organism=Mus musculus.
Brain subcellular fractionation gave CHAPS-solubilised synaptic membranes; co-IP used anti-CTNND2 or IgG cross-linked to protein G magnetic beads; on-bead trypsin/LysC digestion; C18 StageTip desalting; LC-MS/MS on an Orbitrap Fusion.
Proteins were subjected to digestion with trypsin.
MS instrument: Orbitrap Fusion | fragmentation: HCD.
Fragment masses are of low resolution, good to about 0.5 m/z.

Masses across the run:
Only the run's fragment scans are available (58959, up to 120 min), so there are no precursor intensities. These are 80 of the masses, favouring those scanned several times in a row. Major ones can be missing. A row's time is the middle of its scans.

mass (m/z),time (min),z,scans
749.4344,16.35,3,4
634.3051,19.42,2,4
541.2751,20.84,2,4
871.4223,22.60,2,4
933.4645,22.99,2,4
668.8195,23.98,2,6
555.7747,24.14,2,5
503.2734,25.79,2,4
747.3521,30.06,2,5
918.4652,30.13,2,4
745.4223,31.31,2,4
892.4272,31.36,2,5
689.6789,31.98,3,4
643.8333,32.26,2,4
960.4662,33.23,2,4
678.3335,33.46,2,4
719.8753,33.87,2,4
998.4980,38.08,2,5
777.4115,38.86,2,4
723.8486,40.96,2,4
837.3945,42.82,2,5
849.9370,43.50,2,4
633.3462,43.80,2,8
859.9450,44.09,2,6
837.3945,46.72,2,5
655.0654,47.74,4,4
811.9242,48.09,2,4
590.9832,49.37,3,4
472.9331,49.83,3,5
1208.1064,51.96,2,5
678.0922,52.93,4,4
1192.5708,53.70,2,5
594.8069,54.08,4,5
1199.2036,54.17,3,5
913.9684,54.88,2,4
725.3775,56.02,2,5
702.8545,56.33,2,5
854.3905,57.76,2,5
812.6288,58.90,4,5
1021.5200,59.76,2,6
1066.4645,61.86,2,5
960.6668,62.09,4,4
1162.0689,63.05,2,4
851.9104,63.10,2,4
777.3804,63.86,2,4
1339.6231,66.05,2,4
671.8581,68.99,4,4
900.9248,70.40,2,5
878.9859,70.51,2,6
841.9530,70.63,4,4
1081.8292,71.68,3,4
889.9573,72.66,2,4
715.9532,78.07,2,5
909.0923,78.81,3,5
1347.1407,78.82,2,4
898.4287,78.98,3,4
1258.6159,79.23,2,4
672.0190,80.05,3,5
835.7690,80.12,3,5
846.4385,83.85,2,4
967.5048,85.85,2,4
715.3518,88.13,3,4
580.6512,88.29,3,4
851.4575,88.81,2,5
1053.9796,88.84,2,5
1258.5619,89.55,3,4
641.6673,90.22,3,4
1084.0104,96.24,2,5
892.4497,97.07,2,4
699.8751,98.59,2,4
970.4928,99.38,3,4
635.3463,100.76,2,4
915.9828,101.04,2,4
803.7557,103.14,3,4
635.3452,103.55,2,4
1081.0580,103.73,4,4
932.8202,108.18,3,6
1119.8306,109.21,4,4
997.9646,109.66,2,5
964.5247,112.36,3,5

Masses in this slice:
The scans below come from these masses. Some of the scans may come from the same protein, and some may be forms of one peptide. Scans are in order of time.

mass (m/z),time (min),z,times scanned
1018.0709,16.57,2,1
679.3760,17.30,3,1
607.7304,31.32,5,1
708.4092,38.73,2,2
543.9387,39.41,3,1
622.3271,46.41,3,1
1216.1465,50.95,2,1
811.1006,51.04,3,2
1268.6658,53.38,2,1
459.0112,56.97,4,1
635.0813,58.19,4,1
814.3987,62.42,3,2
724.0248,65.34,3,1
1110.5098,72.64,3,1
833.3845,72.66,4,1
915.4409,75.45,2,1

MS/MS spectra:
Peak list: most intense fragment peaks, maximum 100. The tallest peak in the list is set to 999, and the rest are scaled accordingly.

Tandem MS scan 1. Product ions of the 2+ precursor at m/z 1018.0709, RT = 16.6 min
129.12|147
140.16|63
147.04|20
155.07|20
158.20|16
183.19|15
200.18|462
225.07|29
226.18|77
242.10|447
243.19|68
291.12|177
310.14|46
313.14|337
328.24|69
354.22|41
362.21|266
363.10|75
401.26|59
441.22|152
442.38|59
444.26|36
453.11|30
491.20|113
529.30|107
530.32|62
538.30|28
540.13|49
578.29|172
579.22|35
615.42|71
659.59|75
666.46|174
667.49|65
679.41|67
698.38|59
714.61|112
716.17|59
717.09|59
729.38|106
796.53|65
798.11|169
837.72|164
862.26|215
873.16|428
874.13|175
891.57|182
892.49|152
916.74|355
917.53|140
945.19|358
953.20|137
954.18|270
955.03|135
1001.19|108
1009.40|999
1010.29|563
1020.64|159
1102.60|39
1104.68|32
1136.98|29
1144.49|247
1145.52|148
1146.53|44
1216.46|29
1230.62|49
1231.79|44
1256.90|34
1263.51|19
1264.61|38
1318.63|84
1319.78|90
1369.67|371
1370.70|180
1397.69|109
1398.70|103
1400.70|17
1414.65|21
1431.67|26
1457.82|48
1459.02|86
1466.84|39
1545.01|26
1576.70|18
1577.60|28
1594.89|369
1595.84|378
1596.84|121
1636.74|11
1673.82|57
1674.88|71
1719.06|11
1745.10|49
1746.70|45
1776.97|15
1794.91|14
Assignment: IQAKPKPKPNQNLSEASGK
Est. probability: 99%
Not ruled out: none
From: Synaptopodin (Synpo, Q8CC35)
Ions assigned: y1 = 147.04; y3 = 291.12; y4 = 362.21; y5 = 491.20; y6 = 578.29; y11 = 1144.49; y13 = 1369.67; y15 = 1594.89; y15(2+) = 798.11; y16(2+) = 862.26; b2 = 242.10; b3 = 313.14; b4 = 441.22; b5 = 538.30; b6 = 666.46; b8 = 891.57; b10 = 1102.60; b11 = 1230.62; b13 = 1457.82; b13(2+) = 729.38; b15 = 1673.82; b15(2+) = 837.72; b16(2+) = 873.16; b17(2+) = 916.74; b18(2+) = 945.19; y1-18 = 129.12; y17-17 = 1776.97; b2-17 = 225.07; parent-18(2+) = 1009.40; y4+i = 363.10; b4+i = 442.38; y6+i = 579.22; b6+i = 667.49; y11+i = 1145.52; b11+i = 1231.79; y13+i = 1370.70; y15+i = 1595.84; b15+i = 1674.88

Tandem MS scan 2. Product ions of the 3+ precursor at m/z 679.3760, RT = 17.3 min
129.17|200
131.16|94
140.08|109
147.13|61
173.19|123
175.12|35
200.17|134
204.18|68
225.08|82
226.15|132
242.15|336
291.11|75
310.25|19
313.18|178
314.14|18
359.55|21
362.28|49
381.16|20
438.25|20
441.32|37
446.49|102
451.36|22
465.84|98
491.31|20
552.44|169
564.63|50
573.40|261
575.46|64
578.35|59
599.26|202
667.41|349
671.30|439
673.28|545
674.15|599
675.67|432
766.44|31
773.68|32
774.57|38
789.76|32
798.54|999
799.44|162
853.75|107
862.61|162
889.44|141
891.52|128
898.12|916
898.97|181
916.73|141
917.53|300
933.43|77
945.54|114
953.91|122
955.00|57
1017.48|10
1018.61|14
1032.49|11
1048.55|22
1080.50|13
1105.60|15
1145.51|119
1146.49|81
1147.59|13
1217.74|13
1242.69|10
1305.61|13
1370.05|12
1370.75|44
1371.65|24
Compared with scan 1, the neutral mass is about 0.98 Da heavier. Recurring here: that scan's b18(2+), y1, y3, y4, y5, y6, y15(2+) and y16(2+).
Assignment: IQAKPKPKPN[+0.9840]QNLSEASGK
Est. probability: 85%
Not ruled out: IQAKPKPKPNQN[+0.9840]LSEASGK, 10%
From: Synaptopodin (Synpo, Q8CC35)
Ions assigned, assuming the first: y1 = 147.13; y2 = 204.18; y3 = 291.11; y4 = 362.28; y5 = 491.31; y6 = 578.35; y9 = 933.43; y10 = 1048.55; y11 = 1145.51; y11(2+) = 573.40; y13 = 1370.75; y15(2+) = 798.54; y16(2+) = 862.61; y16(3+) = 575.46; y17(2+) = 898.12; y17(3+) = 599.26; b2 = 242.15; b3 = 313.18; b4 = 441.32; b8 = 891.52; b8(2+) = 446.49; b10(2+) = 552.44; b14(2+) = 773.68; b17(2+) = 916.73; b18(2+) = 945.54; y1-18 = 129.17; b2-17 = 225.08; y16-18(2+) or y16-17(2+) = 853.75; y17-17(2+) or y17-18(2+) = 889.44; y11+i = 1146.49; y13+i = 1371.65

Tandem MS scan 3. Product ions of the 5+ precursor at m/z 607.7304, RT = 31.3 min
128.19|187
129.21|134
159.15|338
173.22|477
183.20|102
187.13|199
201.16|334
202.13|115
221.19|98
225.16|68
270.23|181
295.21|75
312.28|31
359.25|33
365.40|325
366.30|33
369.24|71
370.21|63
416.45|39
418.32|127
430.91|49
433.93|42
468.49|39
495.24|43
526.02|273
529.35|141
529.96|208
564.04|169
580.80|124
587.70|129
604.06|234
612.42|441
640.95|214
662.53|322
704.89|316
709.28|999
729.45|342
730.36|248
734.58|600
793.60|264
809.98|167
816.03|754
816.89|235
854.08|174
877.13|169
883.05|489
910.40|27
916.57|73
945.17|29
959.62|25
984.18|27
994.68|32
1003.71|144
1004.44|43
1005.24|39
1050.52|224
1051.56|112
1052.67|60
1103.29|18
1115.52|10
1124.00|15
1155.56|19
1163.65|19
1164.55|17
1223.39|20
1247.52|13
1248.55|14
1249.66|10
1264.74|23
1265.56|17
Assignment: not identified

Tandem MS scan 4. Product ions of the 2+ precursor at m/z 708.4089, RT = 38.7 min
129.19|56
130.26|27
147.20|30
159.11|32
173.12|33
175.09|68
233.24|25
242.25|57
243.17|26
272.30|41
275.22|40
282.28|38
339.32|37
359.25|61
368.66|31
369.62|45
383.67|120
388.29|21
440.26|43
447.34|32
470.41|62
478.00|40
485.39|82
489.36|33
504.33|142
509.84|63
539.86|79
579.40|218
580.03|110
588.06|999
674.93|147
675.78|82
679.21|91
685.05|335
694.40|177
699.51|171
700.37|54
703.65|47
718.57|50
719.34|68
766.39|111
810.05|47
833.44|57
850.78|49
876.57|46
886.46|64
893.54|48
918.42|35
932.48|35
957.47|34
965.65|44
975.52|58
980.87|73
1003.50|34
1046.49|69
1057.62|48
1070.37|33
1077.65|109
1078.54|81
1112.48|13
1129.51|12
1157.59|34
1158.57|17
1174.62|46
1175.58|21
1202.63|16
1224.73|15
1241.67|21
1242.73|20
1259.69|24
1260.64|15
Assignment: AGLPPSPALPRPSR
Est. probability: 99%
Not ruled out: none
From: Synaptopodin (Synpo, Q8CC35)
Ions assigned: y1 = 175.09; y3 = 359.25; y8 = 893.54; y8(2+) = 447.34; y10 = 1077.65; y11 = 1174.62; y11(2+) = 588.06; b2 = 129.19; b3 = 242.25; b4 = 339.32; b11 = 1057.62; b13 = 1241.67; y8-17 = 876.57; y11-17 = 1157.59; b13-17 = 1224.73; parent-18(2+) = 699.51; y10+i = 1078.54; y11-17+i = 1158.57; y11+i = 1175.58; b13+i = 1242.73

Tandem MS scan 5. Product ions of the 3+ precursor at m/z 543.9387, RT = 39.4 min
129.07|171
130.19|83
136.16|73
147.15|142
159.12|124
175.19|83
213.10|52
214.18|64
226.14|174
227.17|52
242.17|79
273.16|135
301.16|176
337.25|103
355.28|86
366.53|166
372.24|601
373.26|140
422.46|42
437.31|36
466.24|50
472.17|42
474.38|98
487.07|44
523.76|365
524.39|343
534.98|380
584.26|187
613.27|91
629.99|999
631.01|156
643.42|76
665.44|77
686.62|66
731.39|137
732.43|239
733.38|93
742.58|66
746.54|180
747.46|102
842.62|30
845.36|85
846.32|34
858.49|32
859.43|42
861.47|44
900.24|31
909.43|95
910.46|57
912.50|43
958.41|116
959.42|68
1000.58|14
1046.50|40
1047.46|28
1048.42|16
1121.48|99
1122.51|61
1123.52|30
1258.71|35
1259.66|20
Assignment: HYVDRLFDPDPQK
Est. probability: 99%
Not ruled out: none
From: Armadillo repeat-containing protein 8 (Armc8, Q9DBR3)
Ions assigned: y1 = 147.15; y3 = 372.24; y5 = 584.26; y11(2+) = 665.44; b2 = 301.16; b7(2+) = 466.24; b8 = 1046.50; b8(2+) = 523.76; b10 = 1258.71; b10(2+) = 629.99; b12(2+) = 742.58; y1-18 = 129.07; y3-17 = 355.28; a2 = 273.16; a5 = 643.42; Y immonium = 136.16; y3+i = 373.26; b8+i = 1047.46; b10+i = 1259.66

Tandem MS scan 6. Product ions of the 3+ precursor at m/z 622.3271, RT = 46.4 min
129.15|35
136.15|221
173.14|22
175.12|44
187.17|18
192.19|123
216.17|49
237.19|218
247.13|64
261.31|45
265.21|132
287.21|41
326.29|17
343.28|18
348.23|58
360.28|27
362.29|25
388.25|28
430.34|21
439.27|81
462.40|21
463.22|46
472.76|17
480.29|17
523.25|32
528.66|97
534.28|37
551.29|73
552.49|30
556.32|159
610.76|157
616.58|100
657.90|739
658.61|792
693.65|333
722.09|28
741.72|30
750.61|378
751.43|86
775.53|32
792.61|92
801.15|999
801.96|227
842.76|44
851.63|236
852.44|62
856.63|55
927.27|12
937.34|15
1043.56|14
Assignment: YTTNAPGGFRVASLSPAR
Est. probability: 99%
Not ruled out: none
From: Synaptopodin (Synpo, Q8CC35)
Ions assigned: y1 = 175.12; y3 = 343.28; y4 = 430.34; y13(2+) = 657.90; y13(3+) = 439.27; y14(2+) = 693.65; y15(2+) = 750.61; y16(2+) = 801.15; y17(2+) = 851.63; b2 = 265.21; b4 = 480.29; b5 = 551.29; b2-18 = 247.13; b3-18 = 348.23; b4-17 = 463.22; a2 = 237.19; a5 = 523.25; y16-18(3+) or y16-17(3+) = 528.66; parent-18(3+) = 616.58; Y immonium = 136.15

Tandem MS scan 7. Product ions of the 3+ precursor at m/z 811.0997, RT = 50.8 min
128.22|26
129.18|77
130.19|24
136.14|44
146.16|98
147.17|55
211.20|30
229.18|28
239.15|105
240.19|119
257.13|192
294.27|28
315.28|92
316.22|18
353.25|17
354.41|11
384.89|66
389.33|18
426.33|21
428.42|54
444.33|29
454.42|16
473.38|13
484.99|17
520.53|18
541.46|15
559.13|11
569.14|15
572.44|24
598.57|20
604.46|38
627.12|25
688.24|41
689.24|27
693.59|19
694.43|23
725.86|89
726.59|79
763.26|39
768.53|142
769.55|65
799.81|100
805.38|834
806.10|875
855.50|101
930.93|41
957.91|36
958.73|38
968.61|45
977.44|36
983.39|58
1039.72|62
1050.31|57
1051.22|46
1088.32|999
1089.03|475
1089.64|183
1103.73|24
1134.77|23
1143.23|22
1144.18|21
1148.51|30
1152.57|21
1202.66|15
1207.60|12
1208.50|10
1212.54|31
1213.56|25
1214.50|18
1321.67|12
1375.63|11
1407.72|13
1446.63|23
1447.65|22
Assignment: QQPYQMRPSLYALSPVKEPAK
Est. probability: 99%
Not ruled out: none
From: Synaptopodin (Synpo, Q8CC35)
Ions assigned: y3 = 315.28; y4 = 444.33; y5 = 572.44; y7 = 768.53; y7(2+) = 384.89; y8 = 855.50; y8(2+) = 428.42; y9 = 968.61; y11 = 1202.66; y19(2+) = 1088.32; y19(3+) = 725.86; b2 = 257.13; y4-18 = 426.33; b2-18 = 239.15; b2-17 = 240.19; a2 = 229.18; parent-18(3+) = 805.38; Y immonium = 136.14; y7+i = 769.55

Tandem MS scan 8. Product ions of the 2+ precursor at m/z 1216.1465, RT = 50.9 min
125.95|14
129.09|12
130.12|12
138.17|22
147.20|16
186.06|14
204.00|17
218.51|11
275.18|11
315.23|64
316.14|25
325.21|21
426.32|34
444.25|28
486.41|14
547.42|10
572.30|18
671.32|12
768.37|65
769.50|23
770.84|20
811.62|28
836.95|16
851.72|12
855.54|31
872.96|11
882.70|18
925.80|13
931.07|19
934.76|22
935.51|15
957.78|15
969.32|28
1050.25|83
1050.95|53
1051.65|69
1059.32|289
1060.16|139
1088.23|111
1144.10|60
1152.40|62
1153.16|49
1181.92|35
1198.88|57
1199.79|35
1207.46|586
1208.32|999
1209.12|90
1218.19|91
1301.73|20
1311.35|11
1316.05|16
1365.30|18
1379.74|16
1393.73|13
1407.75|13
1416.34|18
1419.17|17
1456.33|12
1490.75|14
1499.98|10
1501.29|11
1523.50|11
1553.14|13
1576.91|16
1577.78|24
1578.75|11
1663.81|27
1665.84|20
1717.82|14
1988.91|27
The same neutral mass as scan 7, in a different charge state and at about the same time. Shared peaks include that scan's y3, y4, y5, y7, y8 and y19(2+).
Assignment: QQPYQMRPSLYALSPVKEPAK
Est. probability: 99%
Not ruled out: none
From: Synaptopodin (Synpo, Q8CC35)
Ions assigned: y3 = 315.23; y4 = 444.25; y5 = 572.30; y7 = 768.37; y8 = 855.54; y19(2+) = 1088.23; y20(2+) = 1152.40; b14 = 1663.81; b18(2+) = 1059.32; y4-18 = 426.32; b18-18(2+) = 1050.25; parent-18(2+) = 1207.46; y7+i = 769.50

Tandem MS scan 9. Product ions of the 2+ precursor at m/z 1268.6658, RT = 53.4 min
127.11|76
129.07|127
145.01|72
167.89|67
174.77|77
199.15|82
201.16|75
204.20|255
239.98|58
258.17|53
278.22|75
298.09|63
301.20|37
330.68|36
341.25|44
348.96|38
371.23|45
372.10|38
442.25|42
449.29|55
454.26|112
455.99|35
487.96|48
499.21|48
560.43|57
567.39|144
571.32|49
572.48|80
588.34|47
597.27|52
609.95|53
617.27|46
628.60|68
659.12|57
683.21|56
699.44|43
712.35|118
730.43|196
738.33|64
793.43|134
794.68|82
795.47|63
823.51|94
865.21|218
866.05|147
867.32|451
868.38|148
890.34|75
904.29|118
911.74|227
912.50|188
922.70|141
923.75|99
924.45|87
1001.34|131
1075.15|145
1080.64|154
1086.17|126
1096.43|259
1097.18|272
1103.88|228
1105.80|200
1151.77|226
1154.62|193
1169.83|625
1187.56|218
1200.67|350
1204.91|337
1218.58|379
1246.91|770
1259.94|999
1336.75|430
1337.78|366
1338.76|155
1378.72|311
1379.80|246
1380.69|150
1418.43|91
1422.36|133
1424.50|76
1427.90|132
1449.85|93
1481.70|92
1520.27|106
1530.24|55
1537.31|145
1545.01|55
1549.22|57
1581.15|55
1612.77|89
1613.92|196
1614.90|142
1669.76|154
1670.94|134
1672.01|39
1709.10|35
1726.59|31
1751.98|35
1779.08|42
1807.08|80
Assignment: TPPASLYHGYLPENGVLRPEPTK
Est. probability: 99%
Not ruled out: none
From: Synaptopodin (Synpo, Q8CC35)
Ions assigned: y5 = 571.32; y12 = 1336.75; y13 = 1449.85; y14 = 1612.77; y15 = 1669.76; y16 = 1807.08; y16(2+) = 904.29; y21(2+) = 1169.83; y22(2+) = 1218.58; b2 = 199.15; b5 = 454.26; b6 = 567.39; b7 = 730.43; b8 = 867.32; b9 = 924.45; b11 = 1200.67; y1-18 = 129.07; y7-17 = 823.51; y8-17 = 922.70; b3-18 = 278.22; b7-18 = 712.35; parent-18(2+) = 1259.94; b8+i = 868.38; y8-17+i = 923.75; y12+i = 1337.78; y15+i = 1670.94

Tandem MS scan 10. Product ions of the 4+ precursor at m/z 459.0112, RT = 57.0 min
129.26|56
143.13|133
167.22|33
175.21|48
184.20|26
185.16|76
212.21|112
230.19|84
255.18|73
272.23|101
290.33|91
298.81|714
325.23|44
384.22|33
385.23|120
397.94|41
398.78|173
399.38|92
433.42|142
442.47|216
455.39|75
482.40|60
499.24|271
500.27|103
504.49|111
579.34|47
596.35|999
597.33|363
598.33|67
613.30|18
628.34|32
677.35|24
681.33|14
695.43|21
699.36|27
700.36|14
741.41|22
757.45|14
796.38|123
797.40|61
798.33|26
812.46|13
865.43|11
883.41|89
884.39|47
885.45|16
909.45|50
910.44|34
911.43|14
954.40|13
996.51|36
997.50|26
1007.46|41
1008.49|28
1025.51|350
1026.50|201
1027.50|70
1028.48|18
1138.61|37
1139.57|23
Assignment: AASPAKPSSLDLVPNLPR
Est. probability: 99%
Not ruled out: none
From: Synaptopodin (Synpo, Q8CC35)
Ions assigned: y1 = 175.21; y2 = 272.23; y3 = 385.23; y4 = 499.24; y5 = 596.35; y5(2+) = 298.81; y6 = 695.43; b2 = 143.13; b3 = 230.19; b9(2+) = 399.38; b11 = 1025.51; b12 = 1138.61; y2-17 = 255.18; y5-17 = 579.34; y6-18 = 677.35; b11-18 = 1007.46; b11-18(2+) = 504.49; y4+i = 500.27; y5+i = 597.33; b11+i = 1026.50; b12+i = 1139.57

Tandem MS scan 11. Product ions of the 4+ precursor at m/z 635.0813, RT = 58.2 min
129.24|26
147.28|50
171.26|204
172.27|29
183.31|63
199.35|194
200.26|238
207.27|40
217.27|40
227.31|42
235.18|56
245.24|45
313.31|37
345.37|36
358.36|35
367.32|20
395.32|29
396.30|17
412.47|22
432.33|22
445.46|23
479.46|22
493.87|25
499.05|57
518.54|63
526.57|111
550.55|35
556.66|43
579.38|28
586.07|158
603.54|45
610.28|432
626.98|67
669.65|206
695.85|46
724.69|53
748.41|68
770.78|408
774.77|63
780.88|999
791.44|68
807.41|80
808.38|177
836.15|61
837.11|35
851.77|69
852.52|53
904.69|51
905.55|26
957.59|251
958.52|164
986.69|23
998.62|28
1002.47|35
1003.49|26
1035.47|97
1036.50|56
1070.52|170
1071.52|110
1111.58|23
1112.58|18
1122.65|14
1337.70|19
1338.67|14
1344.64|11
Assignment: TPPASLYHGYLPEN[+0.9840]GVLRPEPTK
Est. probability: 90%
Not ruled out: none
From: Synaptopodin (Synpo, Q8CC35)
Ions assigned: y1 = 147.28; y3 = 345.37; y10 = 1111.58; y12 = 1337.70; y12(2+) = 669.65; y15(2+) = 836.15; y16(2+) = 904.69; y21(3+) = 780.88; b2 = 199.35; b4 = 367.32; b10-17 = 1070.52; a2 = 171.26; b10-17+i = 1071.52; y10+i = 1112.58; y12+i = 1338.67

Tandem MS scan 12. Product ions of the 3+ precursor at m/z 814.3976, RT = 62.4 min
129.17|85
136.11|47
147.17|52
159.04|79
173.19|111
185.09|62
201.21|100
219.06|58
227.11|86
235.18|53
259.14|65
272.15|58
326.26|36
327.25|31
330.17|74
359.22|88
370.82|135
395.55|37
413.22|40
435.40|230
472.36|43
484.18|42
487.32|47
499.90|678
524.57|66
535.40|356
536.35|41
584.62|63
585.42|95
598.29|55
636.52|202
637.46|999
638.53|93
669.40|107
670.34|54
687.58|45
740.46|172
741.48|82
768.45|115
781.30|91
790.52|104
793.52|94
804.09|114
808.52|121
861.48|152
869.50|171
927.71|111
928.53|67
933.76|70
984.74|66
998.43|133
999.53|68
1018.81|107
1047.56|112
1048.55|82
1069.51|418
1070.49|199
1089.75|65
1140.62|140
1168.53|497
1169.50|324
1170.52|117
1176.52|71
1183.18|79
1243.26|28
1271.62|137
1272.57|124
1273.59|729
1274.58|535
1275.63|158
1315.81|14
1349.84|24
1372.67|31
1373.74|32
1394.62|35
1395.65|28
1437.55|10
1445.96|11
Assignment: DRASPAAAEEAVPEWASCLKSPR
Est. probability: 98%
Not ruled out: none
From: Synaptopodin (Synpo, Q8CC35)
Ions assigned: y3 = 359.22; y4 = 487.32; y7 = 790.52; y8 = 861.48; y9 = 1047.56; y10 = 1176.52; y11 = 1273.59; y11(2+) = 637.46; y12 = 1372.67; b6 = 598.29; b7 = 669.40; b8 = 740.46; b8(2+) = 370.82; b9 = 869.50; b9(2+) = 435.40; b10 = 998.43; b10(2+) = 499.90; b11 = 1069.51; b11(2+) = 535.40; b12 = 1168.53; b14 = 1394.62; b4-17 = 413.22; parent-18(3+) = 808.52; W immonium = 159.04; b7+i = 670.34; b8+i = 741.48; b10+i = 999.53; y9+i = 1048.55; b11+i = 1070.49; b12+i = 1169.50; y11+i = 1274.58; y12+i = 1373.74; b14+i = 1395.65

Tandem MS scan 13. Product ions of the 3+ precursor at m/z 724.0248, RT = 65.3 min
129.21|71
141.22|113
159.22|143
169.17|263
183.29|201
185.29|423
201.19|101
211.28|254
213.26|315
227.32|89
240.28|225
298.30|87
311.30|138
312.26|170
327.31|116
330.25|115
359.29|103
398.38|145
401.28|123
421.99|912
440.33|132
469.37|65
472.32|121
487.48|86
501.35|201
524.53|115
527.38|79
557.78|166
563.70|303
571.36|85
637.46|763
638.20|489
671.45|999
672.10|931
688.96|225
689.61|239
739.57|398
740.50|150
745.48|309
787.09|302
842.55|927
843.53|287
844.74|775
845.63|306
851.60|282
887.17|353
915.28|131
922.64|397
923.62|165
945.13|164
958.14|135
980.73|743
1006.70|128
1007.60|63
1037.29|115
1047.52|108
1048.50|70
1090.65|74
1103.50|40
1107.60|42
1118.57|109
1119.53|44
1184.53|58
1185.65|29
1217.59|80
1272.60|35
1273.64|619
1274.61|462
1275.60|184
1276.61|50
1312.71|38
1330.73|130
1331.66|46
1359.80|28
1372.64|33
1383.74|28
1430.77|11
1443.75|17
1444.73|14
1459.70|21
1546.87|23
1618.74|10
Against scan 12, the neutral mass is about 271.12 Da lighter. Shared peaks include that scan's y3, y4, y9, y11, y11(2+) and y12. Shifted by that mass: scan 12's b6 to 327.31 (b4 here), b7 to 398.38 (b5 here).
Assignment: ASPAAAEEAVPEWASCLKSPR
Est. probability: 99%
Not ruled out: none
From: Synaptopodin (Synpo, Q8CC35)
Ions assigned: y3 = 359.29; y4 = 487.48; y9 = 1047.52; y9(2+) = 524.53; y11 = 1273.64; y11(2+) = 637.46; y12 = 1372.64; y13 = 1443.75; y14(2+) = 787.09; y15(2+) = 851.60; y16(2+) = 887.17; y17(2+) = 922.64; y18(2+) = 958.14; y19(2+) = 1006.70; y19(3+) = 671.45; b4 = 327.31; b5 = 398.38; b17(2+) = 842.55; b10-18(2+) = 440.33; y9+i = 1048.50; y11+i = 1274.61; y13+i = 1444.73

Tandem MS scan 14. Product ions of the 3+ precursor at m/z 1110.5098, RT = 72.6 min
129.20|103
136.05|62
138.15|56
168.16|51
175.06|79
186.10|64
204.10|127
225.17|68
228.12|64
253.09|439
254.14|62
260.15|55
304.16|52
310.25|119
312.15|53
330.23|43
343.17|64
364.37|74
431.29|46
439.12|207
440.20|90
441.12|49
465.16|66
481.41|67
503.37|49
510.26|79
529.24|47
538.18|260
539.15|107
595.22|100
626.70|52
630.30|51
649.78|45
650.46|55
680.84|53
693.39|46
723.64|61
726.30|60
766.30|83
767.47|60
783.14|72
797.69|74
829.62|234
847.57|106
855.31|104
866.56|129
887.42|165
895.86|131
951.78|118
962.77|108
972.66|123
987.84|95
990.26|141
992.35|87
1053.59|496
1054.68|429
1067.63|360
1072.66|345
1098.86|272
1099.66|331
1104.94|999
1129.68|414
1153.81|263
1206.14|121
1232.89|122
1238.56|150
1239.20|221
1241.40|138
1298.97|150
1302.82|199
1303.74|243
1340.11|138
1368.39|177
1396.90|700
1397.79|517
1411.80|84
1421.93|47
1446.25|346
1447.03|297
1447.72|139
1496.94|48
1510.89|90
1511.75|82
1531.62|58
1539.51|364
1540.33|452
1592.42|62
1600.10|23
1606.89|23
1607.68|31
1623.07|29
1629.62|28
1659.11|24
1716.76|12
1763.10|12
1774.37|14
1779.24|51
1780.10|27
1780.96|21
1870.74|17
Assignment: DHGEVGMEEEPFALGAEASNFQQEPIARDR
Est. probability: 90%
Not ruled out: none
From: Synaptopodin (Synpo, Q8CC35)
Ions assigned: y1 = 175.06; y5 = 630.30; y6(2+) = 364.37; y13 = 1531.62; y13(2+) = 766.30; y15(2+) = 866.56; y17(2+) = 951.78; y22(2+) = 1238.56; y23(2+) = 1302.82; y24(2+) = 1368.39; y25(2+) = 1396.90; y26(2+) = 1446.25; y27(2+) = 1510.89; y28(2+) = 1539.51; y29(2+) = 1607.68; y29(3+) = 1072.66; b2 = 253.09; b3 = 310.25; b4 = 439.12; b5 = 538.18; b6 = 595.22; b7 = 726.30; b8 = 855.31; a2 = 225.17; a5 = 510.26; b5+i = 539.15

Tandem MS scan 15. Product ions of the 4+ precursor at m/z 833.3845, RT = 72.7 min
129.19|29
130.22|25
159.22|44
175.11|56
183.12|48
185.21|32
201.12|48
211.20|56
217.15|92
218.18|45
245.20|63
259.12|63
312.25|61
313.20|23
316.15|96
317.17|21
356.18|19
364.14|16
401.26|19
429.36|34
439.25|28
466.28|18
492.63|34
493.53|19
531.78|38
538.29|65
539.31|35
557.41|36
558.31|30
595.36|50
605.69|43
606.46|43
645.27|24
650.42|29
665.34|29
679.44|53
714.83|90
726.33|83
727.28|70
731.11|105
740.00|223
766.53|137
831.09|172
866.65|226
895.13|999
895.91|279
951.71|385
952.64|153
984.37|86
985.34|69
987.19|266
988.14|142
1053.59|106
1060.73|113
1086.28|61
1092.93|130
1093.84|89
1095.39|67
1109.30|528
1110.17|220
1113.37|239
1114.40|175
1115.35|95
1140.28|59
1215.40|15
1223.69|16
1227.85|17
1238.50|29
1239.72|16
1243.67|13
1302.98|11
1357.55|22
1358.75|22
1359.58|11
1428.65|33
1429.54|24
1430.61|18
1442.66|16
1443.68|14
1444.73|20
Assignment: DHGEVGMEEEPFALGAEASNFQQEPIARDR selected as M+1
Est. probability: 98%
Not ruled out: none
From: Synaptopodin (Synpo, Q8CC35)
Ions assigned: y1 = 175.11; y4(2+) = 259.12; y5(2+) = 316.15; y12(2+) = 731.11; y13(2+) = 766.53; y14(2+) = 831.09; y15(2+) = 866.65; y16(2+) = 895.13; y17(2+) = 951.71; y18(2+) = 987.19; y19(2+) = 1060.73; y20(2+) = 1109.30; y20(3+) = 740.00; b4 = 439.25; b5 = 538.29; b6 = 595.36; b7 = 726.33; b10 = 1113.37; b11(2+) = 605.69; b12 = 1357.55; b12(2+) = 679.44; b13 = 1428.65; b13(2+) = 714.83; b9 or y8 = 984.37; b10+i = 1114.40; b12+i = 1358.75; b13+i = 1429.54

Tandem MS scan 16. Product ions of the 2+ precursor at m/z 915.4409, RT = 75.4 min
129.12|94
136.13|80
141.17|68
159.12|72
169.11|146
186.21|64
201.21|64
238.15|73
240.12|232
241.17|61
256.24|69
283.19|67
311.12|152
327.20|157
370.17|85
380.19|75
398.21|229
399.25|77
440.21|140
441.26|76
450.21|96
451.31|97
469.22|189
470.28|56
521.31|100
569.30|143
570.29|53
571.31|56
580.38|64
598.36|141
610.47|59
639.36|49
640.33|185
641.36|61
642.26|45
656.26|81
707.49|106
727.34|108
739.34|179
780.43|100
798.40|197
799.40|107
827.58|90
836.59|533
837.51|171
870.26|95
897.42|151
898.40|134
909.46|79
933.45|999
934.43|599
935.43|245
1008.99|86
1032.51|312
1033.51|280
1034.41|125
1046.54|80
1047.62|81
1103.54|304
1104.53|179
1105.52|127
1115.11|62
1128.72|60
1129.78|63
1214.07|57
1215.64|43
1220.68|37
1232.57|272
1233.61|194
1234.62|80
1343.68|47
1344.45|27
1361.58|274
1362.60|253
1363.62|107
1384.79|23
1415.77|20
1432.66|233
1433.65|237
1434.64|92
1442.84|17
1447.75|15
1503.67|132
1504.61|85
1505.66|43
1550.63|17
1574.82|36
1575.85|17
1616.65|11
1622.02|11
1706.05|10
Against scan 13, this peptide measures about 340.19 Da lighter. Recurring here: scan 13's b4 and b5. Moved by the same mass, divided by the ion's charge: that scan's y9 to 707.49 (y6 here), y11 to 933.45 (y8 here), y12 to 1032.51 (y9 here), y13 to 1103.54 (y10 here), y19(2+) to 836.59 (y16(2+) here).
Assignment: ASPAAAEEAVPEWASCLK
Est. probability: 99%
Not ruled out: none
From: Synaptopodin (Synpo, Q8CC35)
Ions assigned: y4 = 450.21; y5 = 521.31; y6 = 707.49; y8 = 933.45; y9 = 1032.51; y10 = 1103.54; y11 = 1232.57; y12 = 1361.58; y13 = 1432.66; y14 = 1503.67; y15 = 1574.82; y16(2+) = 836.59; b3 = 256.24; b4 = 327.20; b5 = 398.21; b6 = 469.22; b7 = 598.36; b8 = 727.34; b9 = 798.40; b10 = 897.42; y1-18 = 129.12; y11-17 = 1215.64; y12-18 = 1343.68; y13-17 = 1415.77; y16-18(2+) = 827.58; b2-18 = 141.17; b3-18 = 238.15; b5-18 = 380.19; b6-18 = 451.31; b7-18 = 580.38; b9-18 = 780.43; a5 = 370.17; b5+i = 399.25; b6+i = 470.28; b9+i = 799.40; y8+i = 934.43; y10+i = 1104.53; y11+i = 1233.61; y13+i = 1433.65; y14+i = 1504.61; y15+i = 1575.85

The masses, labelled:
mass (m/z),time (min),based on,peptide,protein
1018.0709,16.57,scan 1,IQAKPKPKPNQNLSEASGK,Synpo
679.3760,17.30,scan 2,IQAKPKPKPN[+0.9840]QNLSEASGK (site uncertain),Synpo
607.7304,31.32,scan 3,unlabelled,-
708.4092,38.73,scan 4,AGLPPSPALPRPSR,Synpo
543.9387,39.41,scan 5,HYVDRLFDPDPQK,Armc8
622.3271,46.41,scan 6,YTTNAPGGFRVASLSPAR,Synpo
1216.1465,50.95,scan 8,QQPYQMRPSLYALSPVKEPAK,Synpo
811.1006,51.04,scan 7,QQPYQMRPSLYALSPVKEPAK,Synpo
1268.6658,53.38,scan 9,TPPASLYHGYLPENGVLRPEPTK,Synpo
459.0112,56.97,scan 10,AASPAKPSSLDLVPNLPR,Synpo
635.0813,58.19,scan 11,TPPASLYHGYLPEN[+0.9840]GVLRPEPTK,Synpo
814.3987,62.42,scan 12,DRASPAAAEEAVPEWASCLKSPR,Synpo
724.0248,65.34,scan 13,ASPAAAEEAVPEWASCLKSPR,Synpo
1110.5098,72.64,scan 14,DHGEVGMEEEPFALGAEASNFQQEPIARDR,Synpo
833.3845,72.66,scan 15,DHGEVGMEEEPFALGAEASNFQQEPIARDR selected as M+1,Synpo
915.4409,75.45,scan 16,ASPAAAEEAVPEWASCLK,Synpo

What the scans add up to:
- Scans 1, 2, 4, 6, 7, 8, 9, 10, 11, 12, 13, 14, 15 and 16: 10 peptides of Synaptopodin (Synpo, Q8CC35). These scans cover residues 641-710, 751-812 and 831-862 of its 929 residues.